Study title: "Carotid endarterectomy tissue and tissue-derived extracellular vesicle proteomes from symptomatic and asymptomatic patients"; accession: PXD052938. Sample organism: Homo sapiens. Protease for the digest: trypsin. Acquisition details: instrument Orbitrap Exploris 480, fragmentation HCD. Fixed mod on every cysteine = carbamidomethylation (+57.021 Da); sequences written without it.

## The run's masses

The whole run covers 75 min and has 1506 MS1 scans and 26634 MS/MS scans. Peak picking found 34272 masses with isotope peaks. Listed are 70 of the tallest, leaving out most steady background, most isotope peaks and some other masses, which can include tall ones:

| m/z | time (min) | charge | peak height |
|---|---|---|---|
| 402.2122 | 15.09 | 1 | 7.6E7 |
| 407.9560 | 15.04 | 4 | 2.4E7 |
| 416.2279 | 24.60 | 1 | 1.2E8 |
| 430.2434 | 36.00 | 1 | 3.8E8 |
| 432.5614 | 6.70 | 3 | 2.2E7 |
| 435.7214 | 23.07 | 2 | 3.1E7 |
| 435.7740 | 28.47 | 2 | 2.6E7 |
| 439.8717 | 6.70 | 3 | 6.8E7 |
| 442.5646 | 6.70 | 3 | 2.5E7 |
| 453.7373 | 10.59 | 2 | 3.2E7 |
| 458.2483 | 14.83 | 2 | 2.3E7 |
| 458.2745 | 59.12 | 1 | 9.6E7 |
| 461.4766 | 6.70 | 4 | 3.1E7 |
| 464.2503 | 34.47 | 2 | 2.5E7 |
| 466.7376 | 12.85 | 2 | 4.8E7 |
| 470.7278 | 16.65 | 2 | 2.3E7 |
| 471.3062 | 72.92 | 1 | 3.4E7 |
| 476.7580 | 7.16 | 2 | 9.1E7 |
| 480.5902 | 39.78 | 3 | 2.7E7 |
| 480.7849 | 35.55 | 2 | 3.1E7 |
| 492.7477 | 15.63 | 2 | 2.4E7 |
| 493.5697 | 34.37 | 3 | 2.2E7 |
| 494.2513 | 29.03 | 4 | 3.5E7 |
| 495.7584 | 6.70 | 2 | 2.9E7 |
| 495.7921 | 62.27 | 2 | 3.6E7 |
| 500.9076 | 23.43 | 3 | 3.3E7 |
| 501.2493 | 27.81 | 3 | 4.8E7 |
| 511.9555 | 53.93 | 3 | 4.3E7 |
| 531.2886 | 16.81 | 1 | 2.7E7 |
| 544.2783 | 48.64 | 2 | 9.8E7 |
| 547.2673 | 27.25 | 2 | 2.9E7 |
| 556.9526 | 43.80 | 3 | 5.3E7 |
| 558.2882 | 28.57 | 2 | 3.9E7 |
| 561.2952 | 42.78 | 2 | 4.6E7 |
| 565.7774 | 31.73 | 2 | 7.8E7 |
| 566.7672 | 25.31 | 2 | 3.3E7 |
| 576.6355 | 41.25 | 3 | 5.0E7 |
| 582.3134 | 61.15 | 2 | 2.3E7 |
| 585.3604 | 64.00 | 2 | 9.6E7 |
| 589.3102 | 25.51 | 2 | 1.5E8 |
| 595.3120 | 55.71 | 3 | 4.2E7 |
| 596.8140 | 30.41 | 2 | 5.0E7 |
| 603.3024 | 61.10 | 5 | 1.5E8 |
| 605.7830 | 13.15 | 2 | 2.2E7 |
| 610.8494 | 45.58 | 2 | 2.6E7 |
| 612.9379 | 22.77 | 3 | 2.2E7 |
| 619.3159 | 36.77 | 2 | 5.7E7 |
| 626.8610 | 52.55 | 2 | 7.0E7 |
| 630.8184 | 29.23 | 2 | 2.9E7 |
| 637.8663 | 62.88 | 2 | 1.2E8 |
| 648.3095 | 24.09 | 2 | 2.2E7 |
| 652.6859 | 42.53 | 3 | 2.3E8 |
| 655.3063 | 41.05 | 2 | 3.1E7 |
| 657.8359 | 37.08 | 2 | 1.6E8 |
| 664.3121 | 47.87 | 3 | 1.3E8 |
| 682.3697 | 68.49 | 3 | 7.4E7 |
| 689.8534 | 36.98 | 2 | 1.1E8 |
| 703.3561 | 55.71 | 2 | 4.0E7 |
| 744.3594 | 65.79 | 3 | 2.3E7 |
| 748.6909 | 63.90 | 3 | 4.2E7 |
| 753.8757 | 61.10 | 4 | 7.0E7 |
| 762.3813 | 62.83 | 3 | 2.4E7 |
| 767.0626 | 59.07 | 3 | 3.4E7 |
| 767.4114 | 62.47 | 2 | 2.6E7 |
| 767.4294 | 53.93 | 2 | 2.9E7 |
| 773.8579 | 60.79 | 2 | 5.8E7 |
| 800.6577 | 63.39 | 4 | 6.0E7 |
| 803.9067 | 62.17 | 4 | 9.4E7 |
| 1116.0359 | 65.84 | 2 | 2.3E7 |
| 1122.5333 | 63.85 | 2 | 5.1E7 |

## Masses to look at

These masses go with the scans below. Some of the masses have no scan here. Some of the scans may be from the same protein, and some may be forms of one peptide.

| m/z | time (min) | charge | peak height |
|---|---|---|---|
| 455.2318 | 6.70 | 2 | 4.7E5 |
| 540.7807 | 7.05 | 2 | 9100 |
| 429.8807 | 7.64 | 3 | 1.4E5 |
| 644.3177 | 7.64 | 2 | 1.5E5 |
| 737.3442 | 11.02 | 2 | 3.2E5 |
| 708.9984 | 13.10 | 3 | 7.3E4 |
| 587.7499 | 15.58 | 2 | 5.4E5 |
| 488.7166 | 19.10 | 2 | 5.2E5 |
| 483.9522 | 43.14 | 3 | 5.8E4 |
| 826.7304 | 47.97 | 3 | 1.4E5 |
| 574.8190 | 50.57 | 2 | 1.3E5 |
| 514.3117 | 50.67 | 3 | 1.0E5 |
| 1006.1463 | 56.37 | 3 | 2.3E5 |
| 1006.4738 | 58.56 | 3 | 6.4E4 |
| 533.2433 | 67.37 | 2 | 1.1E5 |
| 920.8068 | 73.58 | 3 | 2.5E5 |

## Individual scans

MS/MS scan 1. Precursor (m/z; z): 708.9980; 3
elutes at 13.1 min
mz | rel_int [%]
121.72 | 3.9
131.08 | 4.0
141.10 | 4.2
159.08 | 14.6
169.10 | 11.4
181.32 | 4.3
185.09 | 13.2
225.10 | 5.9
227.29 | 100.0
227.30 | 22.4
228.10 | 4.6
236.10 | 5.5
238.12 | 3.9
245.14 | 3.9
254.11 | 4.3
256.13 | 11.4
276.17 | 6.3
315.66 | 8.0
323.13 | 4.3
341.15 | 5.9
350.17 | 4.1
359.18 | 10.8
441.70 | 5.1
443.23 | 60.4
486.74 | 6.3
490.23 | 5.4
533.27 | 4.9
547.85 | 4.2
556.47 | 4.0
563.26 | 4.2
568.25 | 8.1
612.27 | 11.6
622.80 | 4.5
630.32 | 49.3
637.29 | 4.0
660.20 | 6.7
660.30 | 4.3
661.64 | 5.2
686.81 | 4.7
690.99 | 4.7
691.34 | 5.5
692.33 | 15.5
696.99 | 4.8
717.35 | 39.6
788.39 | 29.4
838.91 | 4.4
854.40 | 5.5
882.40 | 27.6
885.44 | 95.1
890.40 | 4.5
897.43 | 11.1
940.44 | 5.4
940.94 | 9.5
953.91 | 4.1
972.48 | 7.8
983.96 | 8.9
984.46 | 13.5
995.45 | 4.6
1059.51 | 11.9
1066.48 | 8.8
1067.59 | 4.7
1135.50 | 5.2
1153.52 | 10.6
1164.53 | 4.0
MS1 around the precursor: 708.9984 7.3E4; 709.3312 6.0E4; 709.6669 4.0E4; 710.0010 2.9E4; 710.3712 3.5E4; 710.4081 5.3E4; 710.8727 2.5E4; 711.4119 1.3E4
Proposed peptide: ASSSYRETPSSSPASPQETR, confident
Assignments: a2+ (131.08), internal PA-CO (141.10), b2+ (159.08), internal PA (169.10), internal PS (185.09), b3-H2O+ (228.10), internal SPA-H2O (238.12), internal SPA (256.13), y2+ (276.17), y5++ (315.66), y6-H2O++ (350.17), y6++ (359.18), b8++ (441.70), y8++ (443.23), y9++ (486.74), b9++ (490.23), y4+ (533.27), b11-H2O++ (568.25), y5+ (630.32), b13-H2O++ (660.30), y6+ (717.35), y7+ (788.39), a8+ (854.40), b8+ (882.40), y8+ (885.44), y17++ (940.44), y17++ isotope (940.94), y9+ (972.48), y18++ (983.96), y18++ isotope (984.46), y10+ (1059.51), b10+ (1066.48), b11-H2O+ (1135.50), b11+ (1153.52)

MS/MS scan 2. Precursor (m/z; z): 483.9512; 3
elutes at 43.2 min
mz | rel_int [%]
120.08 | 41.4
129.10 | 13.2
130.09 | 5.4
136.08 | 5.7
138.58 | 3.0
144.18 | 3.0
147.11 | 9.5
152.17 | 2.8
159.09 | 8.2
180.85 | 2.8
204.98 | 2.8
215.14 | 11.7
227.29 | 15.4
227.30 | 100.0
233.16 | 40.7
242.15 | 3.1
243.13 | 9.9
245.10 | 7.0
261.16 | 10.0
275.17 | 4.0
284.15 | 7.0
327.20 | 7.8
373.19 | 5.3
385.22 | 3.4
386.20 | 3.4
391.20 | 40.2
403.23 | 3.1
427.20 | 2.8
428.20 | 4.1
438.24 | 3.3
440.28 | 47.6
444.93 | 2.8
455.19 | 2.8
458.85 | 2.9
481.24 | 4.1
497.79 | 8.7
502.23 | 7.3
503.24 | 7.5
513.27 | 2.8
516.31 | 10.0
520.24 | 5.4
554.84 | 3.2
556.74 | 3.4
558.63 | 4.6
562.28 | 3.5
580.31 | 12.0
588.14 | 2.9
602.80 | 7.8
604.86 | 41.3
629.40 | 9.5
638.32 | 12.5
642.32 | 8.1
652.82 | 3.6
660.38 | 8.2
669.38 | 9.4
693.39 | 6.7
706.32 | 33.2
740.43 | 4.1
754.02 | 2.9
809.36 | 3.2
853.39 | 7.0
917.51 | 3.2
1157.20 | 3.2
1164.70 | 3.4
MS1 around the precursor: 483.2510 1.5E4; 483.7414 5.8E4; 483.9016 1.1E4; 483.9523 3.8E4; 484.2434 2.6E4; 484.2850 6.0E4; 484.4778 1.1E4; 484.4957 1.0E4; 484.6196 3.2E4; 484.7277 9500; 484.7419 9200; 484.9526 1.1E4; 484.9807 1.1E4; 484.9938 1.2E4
Proposed peptide: LTHEVLQLIQQK, fairly confident
Assignments: y1-H2O+ (129.10), y1-NH3+ (130.09), y1+ (147.11), b2+ (215.14), y2+ (275.17), y3-H2O+ (385.22), y3-NH3+ (386.20), y3+ (403.23), b4+ (481.24), y4+ (516.31), b5+ (580.31), y5+ (629.40), b6+ (693.39), y6-NH3+ (740.43), b8-NH3+ (917.51)

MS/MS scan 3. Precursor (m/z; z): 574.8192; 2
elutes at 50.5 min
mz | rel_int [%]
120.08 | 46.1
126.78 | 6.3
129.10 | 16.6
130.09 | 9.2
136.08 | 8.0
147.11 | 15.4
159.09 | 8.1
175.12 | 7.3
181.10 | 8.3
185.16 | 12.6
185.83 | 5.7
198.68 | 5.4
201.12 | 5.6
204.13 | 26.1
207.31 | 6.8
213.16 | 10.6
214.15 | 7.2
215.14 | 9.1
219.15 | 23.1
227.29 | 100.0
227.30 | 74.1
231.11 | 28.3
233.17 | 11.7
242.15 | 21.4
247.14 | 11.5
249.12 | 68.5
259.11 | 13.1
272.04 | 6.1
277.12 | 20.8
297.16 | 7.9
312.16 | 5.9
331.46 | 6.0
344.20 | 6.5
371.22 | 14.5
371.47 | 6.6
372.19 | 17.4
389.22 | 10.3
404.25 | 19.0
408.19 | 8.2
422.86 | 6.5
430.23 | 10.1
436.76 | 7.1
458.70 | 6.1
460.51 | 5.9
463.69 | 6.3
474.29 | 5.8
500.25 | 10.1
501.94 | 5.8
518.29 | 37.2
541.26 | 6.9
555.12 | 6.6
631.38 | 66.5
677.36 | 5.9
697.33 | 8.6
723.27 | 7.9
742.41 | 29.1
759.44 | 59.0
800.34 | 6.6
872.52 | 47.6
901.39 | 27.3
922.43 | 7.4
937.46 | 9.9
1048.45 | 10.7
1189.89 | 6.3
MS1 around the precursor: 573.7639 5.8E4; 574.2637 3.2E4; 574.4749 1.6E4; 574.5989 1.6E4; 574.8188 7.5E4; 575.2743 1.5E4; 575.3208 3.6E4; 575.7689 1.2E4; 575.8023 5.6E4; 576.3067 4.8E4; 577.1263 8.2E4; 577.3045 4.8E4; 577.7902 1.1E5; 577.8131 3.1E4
Proposed peptide: EFLQINSLGK, confident
Assignments: Imm-F (120.08), y1-H2O+ (129.10), y1-NH3+ (130.09), y1+ (147.11), internal SL (201.12), y2+ (204.13), internal LQ-CO (214.15), internal LQ (242.15), a2+ (249.12), b2-H2O+ (259.11), b2+ (277.12), y7-H2O++ (371.22), b3-H2O+ (372.19), internal FLQ (389.22), y4+ (404.25), y8++ (436.76), b4-H2O+ (500.25), y5+ (518.29), y6+ (631.38), y7-NH3+ (742.41), y7+ (759.44), y8+ (872.52)

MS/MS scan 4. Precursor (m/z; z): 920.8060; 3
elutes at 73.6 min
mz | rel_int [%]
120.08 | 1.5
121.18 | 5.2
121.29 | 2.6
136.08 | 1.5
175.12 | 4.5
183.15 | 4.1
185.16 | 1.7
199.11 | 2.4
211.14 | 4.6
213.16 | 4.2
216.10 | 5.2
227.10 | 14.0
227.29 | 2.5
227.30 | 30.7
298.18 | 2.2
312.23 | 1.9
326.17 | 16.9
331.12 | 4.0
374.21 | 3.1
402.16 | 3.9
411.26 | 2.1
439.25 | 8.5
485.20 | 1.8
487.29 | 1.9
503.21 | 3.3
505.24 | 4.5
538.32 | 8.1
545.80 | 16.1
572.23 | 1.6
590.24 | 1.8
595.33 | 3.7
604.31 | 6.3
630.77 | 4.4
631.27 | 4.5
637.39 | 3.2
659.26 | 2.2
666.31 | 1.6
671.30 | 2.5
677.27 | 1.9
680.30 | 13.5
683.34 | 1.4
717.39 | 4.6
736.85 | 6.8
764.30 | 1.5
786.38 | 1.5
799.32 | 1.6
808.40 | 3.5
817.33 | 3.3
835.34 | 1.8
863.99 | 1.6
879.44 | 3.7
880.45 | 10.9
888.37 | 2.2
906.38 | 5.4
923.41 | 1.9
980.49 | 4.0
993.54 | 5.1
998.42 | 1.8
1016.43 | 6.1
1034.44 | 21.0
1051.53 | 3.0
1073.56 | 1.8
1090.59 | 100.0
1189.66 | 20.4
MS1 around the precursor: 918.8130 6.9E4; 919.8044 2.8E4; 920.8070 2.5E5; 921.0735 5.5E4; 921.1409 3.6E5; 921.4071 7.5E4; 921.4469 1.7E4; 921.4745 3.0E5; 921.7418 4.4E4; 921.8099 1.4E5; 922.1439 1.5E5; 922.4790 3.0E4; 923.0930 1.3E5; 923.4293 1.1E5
Proposed peptide: SQDATSSSAAQPEVIVVPLYLVNTDR, confident
Assignments: Imm-Y (136.08), y1+ (175.12), internal PL-CO (183.15), internal VI-CO (185.16), internal PE-CO (199.11), internal PL (211.14), internal VI (213.16), b2+ (216.10), internal PE (227.10), internal VIV (312.23), internal PEV (326.17), b3+ (331.12), internal PLY (374.21), b4+ (402.16), internal PEVI (439.25), b5-H2O+ (485.20), internal PLYL (487.29), b5+ (503.21), y4+ (505.24), internal PEVIV (538.32), y9++ (545.80), b6-H2O+ (572.23), b6+ (590.24), y10++ (595.33), y5+ (604.31), internal PEVIVV (637.39), b7-H2O+ (659.26), b7+ (677.27), y6+ (717.39), b8+ (764.30), b9-H2O+ (817.33), b9+ (835.34), y15++ (863.99), y7+ (880.45), b10-H2O+ (888.37), b10+ (906.38), y8+ (993.54), b11-H2O+ (1016.43), b11+ (1034.44), y9-NH3+ (1073.56), y9+ (1090.59), y10+ (1189.66)

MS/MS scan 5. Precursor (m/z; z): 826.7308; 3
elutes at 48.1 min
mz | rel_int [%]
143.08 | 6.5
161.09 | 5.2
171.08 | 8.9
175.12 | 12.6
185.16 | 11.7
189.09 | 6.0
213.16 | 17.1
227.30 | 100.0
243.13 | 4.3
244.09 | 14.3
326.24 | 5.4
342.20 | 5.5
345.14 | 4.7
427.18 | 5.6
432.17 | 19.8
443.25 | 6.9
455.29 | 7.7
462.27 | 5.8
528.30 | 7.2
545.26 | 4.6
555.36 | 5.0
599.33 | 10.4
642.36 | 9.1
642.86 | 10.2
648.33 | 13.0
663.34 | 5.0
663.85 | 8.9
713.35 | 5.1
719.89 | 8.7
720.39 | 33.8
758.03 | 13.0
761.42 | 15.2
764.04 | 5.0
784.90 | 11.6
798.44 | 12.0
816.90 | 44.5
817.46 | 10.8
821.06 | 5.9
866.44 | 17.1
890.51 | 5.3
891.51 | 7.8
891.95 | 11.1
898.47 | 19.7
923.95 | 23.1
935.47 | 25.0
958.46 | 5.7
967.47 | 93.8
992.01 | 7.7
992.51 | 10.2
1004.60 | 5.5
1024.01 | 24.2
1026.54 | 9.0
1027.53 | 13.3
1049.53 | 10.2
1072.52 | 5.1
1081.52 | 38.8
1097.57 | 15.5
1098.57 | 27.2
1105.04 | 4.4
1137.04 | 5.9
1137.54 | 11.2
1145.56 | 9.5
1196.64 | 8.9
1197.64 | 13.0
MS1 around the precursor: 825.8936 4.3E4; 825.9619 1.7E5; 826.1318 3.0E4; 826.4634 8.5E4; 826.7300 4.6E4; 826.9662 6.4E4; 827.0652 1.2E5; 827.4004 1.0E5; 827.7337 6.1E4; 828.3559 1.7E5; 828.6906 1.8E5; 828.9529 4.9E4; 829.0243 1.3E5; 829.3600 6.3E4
Proposed peptide: STQDLSDVSM[Oxidation]DEVGIPLRNTER, confident
Assignments: a2+ (161.09), b2-H2O+ (171.08), y1+ (175.12), b2+ (189.09), internal TQD (345.14), b4+ (432.17), y7++ (443.25), y9++ (528.30), b5+ (545.26), y11++ (642.36), y11++ isotope (642.86), y20+++ (764.04), y14-CH4SO++ (784.90), y14++ (816.90), parent-NH3+++ (821.06), y15++ (866.44), y16-CH4SO++ (891.95), y16++ (923.95), y17-CH4SO++ (935.47), y17-H2O++ (958.46), y17++ (967.47), y18-CH4SO++ (992.01), y18-CH4SO++ isotope (992.51), y18++ (1024.01), y19-CH4SO++ (1049.53), y19-H2O++ (1072.52), y19++ (1081.52), y20-NH3++ (1137.04), y20-NH3++ isotope (1137.54), y20++ (1145.56)
Probable co-eluting peptide: LVLEVAQHLGESTVR [z=2] - b2+ (213.16), b3+ (326.24), b4+ (455.29), y4+ (462.27), y6+ (648.33), y7+ (761.42), b8+ (890.51), y8+ (898.47), y9+ (1026.54), y10+ (1097.57), y11+ (1196.64)

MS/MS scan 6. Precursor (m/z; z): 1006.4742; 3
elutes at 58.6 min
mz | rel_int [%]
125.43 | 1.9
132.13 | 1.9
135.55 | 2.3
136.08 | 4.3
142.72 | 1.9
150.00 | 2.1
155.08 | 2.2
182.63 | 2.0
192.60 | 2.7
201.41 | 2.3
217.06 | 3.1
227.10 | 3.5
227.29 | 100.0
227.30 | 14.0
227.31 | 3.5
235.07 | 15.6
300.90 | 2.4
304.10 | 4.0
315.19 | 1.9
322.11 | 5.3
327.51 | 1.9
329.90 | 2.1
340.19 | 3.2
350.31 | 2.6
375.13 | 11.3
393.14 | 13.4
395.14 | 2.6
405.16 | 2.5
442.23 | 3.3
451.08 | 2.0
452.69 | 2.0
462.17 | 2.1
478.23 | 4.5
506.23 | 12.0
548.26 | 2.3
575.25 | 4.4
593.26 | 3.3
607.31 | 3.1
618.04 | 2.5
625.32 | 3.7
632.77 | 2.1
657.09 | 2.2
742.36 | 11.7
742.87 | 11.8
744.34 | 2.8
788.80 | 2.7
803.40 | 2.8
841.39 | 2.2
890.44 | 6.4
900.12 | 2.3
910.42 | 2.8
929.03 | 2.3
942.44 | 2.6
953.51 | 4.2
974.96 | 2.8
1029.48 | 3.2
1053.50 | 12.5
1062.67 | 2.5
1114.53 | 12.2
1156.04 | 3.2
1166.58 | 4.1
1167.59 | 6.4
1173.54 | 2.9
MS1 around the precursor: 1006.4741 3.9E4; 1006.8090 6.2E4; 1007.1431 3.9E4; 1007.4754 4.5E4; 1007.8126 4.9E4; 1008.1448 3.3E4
Proposed peptide: M[Oxidation]SSAISPTPEISSETPGYIYSSN[Deamidated]FHAVK, leaning
Assignments: Imm-Y (136.08), b2-H2O+ (217.06), b2+ (235.07), b3-H2O+ (304.10), b3+ (322.11), internal PEI (340.19), b4-H2O+ (375.13), b4+ (393.14), internal SSET (405.16), b5-CH4SO+ (442.23), a5+ (478.23), b5+ (506.23), b6-H2O+ (575.25), b6+ (593.26), internal PTPEIS (625.32), y13++ (742.36), y13++ isotope (742.87), y7+ (803.40), y8+ (890.44), y9+ (1053.50), y21-NH3++ (1156.04), y10+ (1166.58)

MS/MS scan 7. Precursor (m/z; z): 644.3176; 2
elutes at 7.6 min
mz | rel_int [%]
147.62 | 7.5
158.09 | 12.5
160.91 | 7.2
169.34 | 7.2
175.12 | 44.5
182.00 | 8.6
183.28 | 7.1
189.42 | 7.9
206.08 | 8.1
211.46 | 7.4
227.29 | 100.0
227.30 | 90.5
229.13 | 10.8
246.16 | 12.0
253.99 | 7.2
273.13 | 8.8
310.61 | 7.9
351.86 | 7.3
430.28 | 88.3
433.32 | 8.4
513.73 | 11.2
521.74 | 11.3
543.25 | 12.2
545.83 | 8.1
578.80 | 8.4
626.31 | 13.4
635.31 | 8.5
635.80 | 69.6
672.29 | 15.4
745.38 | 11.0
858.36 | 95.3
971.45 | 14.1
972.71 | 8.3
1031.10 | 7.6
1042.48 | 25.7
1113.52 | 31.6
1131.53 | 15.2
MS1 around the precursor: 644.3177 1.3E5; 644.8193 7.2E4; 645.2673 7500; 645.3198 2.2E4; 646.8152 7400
Proposed peptide: REQEEADIAAR, confident
Assignments: y1-NH3+ (158.09), y1+ (175.12), y2-NH3+ (229.13), y2+ (246.16), y4+ (430.28), b9++ (521.74), b4+ (543.25), parent-H2O++ (635.31), parent-NH3++ (635.80), b5+ (672.29), y7+ (745.38), b7+ (858.36), b8+ (971.45), b9+ (1042.48), b10+ (1113.52), y10+ (1131.53)

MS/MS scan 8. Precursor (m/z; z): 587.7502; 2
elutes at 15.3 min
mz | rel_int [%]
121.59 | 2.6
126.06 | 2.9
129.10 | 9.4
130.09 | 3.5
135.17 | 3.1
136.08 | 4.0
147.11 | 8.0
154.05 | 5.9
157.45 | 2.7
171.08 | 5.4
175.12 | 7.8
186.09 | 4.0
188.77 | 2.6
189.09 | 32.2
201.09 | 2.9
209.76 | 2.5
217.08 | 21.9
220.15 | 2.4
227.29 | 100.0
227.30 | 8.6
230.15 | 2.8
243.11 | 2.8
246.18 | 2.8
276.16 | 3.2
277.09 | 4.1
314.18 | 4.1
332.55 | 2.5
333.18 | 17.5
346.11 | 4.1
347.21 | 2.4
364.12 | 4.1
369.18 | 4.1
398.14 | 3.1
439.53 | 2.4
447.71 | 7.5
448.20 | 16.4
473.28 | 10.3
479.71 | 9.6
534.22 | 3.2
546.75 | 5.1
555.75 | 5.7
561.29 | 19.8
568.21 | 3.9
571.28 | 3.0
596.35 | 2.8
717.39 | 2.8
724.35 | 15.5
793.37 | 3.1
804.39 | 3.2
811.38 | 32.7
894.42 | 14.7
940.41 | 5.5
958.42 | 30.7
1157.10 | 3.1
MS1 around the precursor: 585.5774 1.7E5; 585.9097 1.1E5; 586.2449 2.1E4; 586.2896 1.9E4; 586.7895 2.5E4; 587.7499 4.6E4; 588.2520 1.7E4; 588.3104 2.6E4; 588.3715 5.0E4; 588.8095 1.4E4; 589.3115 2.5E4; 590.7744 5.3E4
Proposed peptide: SEM[Oxidation]SYIDGEK, confident
Assignments: y1-H2O+ (129.10), y1-NH3+ (130.09), Imm-Y (136.08), y1+ (147.11), a2+ (189.09), b2+ (217.08), y2+ (276.16), internal EM[Oxidation] (277.09), y3+ (333.18), b3-H2O+ (346.11), b3+ (364.12), internal M[Oxidation]SY (398.14), y8-CH4SO++ (447.71), y4+ (448.20), y8++ (479.71), parent-CH4SO++ (555.75), y5+ (561.29), y6+ (724.35), y7-H2O+ (793.37), y7+ (811.38), y8-CH4SO+ (894.42), y8-H2O+ (940.41), y8+ (958.42)

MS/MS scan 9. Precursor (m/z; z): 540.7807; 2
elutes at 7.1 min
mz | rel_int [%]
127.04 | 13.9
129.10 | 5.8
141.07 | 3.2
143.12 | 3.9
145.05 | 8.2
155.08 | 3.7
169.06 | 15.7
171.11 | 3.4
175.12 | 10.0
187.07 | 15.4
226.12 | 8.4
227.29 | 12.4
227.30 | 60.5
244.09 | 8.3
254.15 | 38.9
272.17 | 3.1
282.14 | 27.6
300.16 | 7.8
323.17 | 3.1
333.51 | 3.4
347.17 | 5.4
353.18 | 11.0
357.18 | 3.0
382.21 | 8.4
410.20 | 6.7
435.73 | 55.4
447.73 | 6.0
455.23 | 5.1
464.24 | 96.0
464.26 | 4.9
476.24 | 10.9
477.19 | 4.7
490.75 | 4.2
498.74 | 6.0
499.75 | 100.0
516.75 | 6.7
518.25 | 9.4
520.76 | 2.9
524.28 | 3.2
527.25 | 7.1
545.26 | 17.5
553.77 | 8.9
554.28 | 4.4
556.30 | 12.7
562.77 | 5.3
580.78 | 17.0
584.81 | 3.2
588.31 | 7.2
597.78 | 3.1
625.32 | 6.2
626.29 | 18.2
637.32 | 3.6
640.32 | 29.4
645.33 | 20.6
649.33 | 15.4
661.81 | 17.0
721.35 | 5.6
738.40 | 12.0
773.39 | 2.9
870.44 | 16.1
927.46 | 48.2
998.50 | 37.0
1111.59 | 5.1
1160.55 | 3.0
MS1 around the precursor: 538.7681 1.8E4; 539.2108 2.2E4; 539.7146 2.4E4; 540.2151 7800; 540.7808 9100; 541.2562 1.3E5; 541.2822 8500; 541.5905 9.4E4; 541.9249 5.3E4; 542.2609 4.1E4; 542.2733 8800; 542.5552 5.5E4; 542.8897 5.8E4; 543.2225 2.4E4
Proposed peptide: DGAVLAGNHAR, fairly confident
Assignments: y1+ (175.12), b3+ (244.09), y5+ (554.28), y6+ (625.32), y7+ (738.40)

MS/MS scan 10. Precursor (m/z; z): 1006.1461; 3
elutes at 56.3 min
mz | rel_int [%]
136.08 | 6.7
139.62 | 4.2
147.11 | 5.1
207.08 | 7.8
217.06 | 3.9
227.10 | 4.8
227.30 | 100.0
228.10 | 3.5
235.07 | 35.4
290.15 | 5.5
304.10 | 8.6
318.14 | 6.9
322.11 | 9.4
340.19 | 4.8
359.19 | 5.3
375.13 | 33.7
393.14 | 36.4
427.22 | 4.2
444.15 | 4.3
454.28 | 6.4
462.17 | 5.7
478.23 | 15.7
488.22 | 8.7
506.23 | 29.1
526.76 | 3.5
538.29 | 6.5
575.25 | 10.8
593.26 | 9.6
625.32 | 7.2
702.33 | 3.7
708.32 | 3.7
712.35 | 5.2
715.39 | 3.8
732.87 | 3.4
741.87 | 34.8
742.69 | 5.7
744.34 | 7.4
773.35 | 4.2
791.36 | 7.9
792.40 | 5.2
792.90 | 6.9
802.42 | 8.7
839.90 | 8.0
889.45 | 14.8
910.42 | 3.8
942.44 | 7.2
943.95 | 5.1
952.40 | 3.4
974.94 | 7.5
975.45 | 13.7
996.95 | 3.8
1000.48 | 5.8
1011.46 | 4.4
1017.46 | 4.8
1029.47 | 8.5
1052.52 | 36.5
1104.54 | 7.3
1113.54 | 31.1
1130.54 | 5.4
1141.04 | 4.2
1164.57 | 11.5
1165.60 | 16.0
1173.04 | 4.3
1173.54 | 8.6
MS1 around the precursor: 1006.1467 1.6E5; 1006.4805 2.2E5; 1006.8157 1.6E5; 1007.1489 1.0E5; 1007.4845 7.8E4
Proposed peptide: M[Oxidation]SSAISPTPEISSETPGYIYSSNFHAVK, confident
Assignments: Imm-Y (136.08), y1+ (147.11), a2+ (207.08), b2-H2O+ (217.06), internal PE (227.10), b2+ (235.07), b3-H2O+ (304.10), internal PGY (318.14), b3+ (322.11), internal PEI (340.19), internal SSAI (359.19), b4-H2O+ (375.13), b4+ (393.14), internal PEIS (427.22), y4+ (454.28), a5+ (478.23), b5-H2O+ (488.22), b5+ (506.23), y9++ (526.76), internal PTPEI (538.29), b6-H2O+ (575.25), b6+ (593.26), internal PTPEIS (625.32), y6+ (715.39), y13-H2O++ (732.87), y13++ (741.87), b8-H2O+ (773.35), b8+ (791.36), y14++ (792.40), y14++ isotope (792.90), y7+ (802.42), y8+ (889.45), y17++ (943.95), b10+ (1017.46), y9+ (1052.52), y20-H2O++ (1104.54), y20++ (1113.54), b11+ (1130.54), y10+ (1165.60)

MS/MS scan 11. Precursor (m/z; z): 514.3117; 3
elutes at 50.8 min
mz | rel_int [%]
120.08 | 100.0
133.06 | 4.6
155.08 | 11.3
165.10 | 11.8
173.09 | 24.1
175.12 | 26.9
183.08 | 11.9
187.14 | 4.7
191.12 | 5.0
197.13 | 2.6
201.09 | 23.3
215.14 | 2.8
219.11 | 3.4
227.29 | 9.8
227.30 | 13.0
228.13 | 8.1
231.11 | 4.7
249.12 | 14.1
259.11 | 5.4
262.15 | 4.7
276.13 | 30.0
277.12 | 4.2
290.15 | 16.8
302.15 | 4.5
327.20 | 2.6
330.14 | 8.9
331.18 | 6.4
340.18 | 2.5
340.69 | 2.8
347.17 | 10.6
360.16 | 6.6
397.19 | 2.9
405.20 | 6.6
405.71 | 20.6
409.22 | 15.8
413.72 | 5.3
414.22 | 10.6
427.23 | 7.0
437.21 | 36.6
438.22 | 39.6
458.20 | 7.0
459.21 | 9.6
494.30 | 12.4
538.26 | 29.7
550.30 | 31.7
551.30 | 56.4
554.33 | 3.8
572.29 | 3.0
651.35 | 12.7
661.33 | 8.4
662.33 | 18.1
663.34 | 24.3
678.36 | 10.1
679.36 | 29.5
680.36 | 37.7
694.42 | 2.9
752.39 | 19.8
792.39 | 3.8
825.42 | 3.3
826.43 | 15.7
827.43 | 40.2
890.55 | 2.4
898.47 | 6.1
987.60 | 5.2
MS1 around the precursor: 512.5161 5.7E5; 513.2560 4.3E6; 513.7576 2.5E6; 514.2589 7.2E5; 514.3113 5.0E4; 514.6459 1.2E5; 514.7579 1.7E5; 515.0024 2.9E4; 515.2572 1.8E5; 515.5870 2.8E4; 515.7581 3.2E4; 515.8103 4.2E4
Proposed peptide: LNVQVPPVISPHLK, fairly confident
Assignments: b2+ (228.13), b3+ (327.20), y4+ (494.30), b5+ (554.33), y6+ (694.42), y8+ (890.55), y9+ (987.60)
Probable co-eluting peptide: EAFQLFDR [z=2] - y1+ (175.12), b2+ (201.09), y2+ (290.15), y3+ (437.21), y4+ (550.30), y5+ (678.36), y6+ (825.42)

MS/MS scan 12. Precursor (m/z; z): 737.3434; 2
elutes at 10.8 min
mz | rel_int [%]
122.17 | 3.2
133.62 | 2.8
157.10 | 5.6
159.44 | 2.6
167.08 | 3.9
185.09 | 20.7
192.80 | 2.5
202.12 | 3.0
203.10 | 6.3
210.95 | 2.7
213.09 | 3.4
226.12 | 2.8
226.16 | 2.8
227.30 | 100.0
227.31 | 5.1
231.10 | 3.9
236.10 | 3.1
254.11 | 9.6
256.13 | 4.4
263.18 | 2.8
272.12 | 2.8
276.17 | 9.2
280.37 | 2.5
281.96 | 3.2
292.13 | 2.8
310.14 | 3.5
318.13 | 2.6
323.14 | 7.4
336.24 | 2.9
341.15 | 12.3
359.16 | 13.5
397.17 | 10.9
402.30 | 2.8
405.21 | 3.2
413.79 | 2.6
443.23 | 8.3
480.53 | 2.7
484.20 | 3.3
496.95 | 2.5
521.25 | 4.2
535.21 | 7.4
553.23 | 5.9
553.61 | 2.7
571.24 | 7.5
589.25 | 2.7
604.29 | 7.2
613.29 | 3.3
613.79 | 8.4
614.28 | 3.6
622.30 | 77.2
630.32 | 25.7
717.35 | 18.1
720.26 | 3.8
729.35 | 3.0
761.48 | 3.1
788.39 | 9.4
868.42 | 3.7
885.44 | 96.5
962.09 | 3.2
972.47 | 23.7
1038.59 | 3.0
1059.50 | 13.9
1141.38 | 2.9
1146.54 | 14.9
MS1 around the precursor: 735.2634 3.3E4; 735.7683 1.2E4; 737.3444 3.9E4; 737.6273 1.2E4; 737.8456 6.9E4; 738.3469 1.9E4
Compared with scan 1, the neutral mass is about 651.30 Da lighter. Recurring here: scan 1's y2+, y5+, y6+, y7+, y8+, y8++, y9+ and y10+. Shifted by that mass: that scan's b8+ to 231.10 (b2+ here).
Proposed peptide: ETPSSSPASPQETR, confident
Assignments: internal PS-CO (157.10), internal PS-H2O (167.08), internal PS (185.09), a2+ (203.10), b2-H2O+ (213.09), internal PQ (226.12), b2+ (231.10), internal PSS-H2O (254.11), internal SPA (256.13), internal PSS (272.12), y2+ (276.17), b3-H2O+ (310.14), internal QET-H2O (341.15), internal QET (359.16), b4-H2O+ (397.17), y3+ (405.21), y8++ (443.23), b5-H2O+ (484.20), y10-H2O++ (521.25), b6-H2O+ (571.24), b6+ (589.25), y5-NH3+ (613.29), y12++ (622.30), y5+ (630.32), y6+ (717.35), y7+ (788.39), y8-NH3+ (868.42), y8+ (885.44), y9+ (972.47), y10+ (1059.50), y11+ (1146.54)

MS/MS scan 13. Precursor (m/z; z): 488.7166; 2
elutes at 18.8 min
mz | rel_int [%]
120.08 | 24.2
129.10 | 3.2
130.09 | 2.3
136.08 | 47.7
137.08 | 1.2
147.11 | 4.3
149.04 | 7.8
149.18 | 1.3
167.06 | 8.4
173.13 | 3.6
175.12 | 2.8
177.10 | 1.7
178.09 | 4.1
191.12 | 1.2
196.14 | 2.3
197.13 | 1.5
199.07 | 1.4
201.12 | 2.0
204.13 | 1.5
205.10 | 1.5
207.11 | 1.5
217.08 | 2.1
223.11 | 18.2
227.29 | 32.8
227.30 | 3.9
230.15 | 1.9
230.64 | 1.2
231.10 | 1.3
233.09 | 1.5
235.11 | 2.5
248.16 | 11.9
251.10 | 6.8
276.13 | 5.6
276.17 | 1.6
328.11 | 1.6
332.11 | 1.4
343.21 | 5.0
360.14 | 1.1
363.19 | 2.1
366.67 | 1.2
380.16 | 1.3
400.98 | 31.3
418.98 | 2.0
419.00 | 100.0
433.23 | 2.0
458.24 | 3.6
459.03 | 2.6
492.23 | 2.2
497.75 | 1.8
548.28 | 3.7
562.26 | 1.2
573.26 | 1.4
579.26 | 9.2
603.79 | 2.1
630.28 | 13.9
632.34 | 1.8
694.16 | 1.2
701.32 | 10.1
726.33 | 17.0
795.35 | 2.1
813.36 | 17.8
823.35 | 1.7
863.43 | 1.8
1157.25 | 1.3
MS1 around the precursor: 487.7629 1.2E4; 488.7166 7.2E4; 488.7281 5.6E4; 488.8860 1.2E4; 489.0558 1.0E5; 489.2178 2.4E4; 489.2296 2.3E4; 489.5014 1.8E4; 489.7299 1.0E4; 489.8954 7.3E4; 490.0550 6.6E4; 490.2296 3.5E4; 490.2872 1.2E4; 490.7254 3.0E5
Proposed peptide: YSFSEDTK, confident
Assignments: Imm-F (120.08), y1-H2O+ (129.10), y1-NH3+ (130.09), Imm-Y (136.08), y1+ (147.11), a2+ (223.11), y2-H2O+ (230.15), b2-H2O+ (233.09), y2+ (248.16), b2+ (251.10), internal SED (332.11), y3+ (363.19), b3-H2O+ (380.16), y4+ (492.23), y5+ (579.26), y6+ (726.33), y7-H2O+ (795.35), y7+ (813.36)

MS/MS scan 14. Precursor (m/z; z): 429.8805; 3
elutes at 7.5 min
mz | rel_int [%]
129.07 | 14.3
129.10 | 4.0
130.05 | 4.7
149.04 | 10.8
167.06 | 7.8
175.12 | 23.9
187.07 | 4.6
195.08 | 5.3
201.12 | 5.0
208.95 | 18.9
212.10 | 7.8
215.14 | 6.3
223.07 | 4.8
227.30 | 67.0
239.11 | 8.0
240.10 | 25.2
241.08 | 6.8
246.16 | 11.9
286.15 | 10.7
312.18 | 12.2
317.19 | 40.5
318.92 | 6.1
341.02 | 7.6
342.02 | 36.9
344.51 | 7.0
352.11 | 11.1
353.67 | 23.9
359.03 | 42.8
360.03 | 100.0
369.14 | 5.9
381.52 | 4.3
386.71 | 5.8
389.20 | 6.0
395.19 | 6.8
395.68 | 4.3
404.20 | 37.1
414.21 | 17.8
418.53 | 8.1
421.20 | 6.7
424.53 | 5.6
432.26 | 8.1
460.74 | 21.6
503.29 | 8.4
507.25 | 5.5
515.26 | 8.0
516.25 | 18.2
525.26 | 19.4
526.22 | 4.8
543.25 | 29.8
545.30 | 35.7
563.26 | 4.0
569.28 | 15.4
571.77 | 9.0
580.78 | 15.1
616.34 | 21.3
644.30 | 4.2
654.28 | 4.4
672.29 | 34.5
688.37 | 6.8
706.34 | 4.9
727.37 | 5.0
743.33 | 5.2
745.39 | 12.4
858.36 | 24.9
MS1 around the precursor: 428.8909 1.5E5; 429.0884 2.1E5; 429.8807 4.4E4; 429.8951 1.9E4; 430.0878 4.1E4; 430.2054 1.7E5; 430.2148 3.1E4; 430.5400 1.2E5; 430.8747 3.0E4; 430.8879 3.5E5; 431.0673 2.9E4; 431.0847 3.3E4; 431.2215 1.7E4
Same neutral mass as scan 7, in a different charge state and at about the same time. The peaks in common include scan 7's b4+, b5+, b7+, y1+ and y2+.
Proposed peptide: REQEEADIAAR, confident
Assignments: y1+ (175.12), y2+ (246.16), b2+ (286.15), y3+ (317.19), b3+ (414.21), a4+ (515.26), b4-NH3+ (526.22), b4+ (543.25), y5+ (545.30), y6+ (616.34), a5+ (644.30), b5-H2O+ (654.28), b5+ (672.29), y7-H2O+ (727.37), b6+ (743.33), b7+ (858.36)
Probable co-eluting peptide: LGGQAVGTR [z=2] - y4+ (432.26), y5+ (503.29), y7+ (688.37), y8+ (745.39)

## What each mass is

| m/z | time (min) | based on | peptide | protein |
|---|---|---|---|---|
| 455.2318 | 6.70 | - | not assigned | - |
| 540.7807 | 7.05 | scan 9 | DGAVLAGNHAR | HMCN1 |
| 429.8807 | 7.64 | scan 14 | REQEEADIAAR | SORBS1 |
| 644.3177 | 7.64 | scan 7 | REQEEADIAAR | SORBS1 |
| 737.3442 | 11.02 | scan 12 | ETPSSSPASPQETR | SORBS1 |
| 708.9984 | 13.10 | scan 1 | ASSSYRETPSSSPASPQETR | SORBS1 |
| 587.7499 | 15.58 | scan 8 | SEM[Oxidation]SYIDGEK | SORBS1 |
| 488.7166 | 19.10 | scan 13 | YSFSEDTK | SORBS1 |
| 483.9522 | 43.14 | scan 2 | LTHEVLQLIQQK | HMCN1 |
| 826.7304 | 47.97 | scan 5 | STQDLSDVSM[Oxidation]DEVGIPLRNTER | SORBS1 |
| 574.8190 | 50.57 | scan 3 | EFLQINSLGK | GSTT2B (or a close relative) |
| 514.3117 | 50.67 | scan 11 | LNVQVPPVISPHLK | HMCN1 |
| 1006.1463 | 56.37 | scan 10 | M[Oxidation]SSAISPTPEISSETPGYIYSSNFHAVK | a variant or close relative of SORBS1 |
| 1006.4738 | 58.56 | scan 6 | M[Oxidation]SSAISPTPEISSETPGYIYSSN[Deamidated]FHAVK (uncertain) | a variant or close relative of SORBS1, if the peptide is right |
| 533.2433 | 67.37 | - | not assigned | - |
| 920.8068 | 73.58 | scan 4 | SQDATSSSAAQPEVIVVPLYLVNTDR | SORBS1 |

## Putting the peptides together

- Scans 1, 4, 5, 7, 8, 10, 12, 13 and 14: 8 peptides of Sorbin and SH3 domain-containing protein 1 (SORBS1, Q9BX66) or of its close relatives. Scan 6 may belong here too.
- Scans 2, 9 and 11: 3 peptides of Hemicentin-1 (HMCN1, Q96RW7). These scans cover residues 152-163, 3749-3759 and 4073-4086 of its 5635 residues.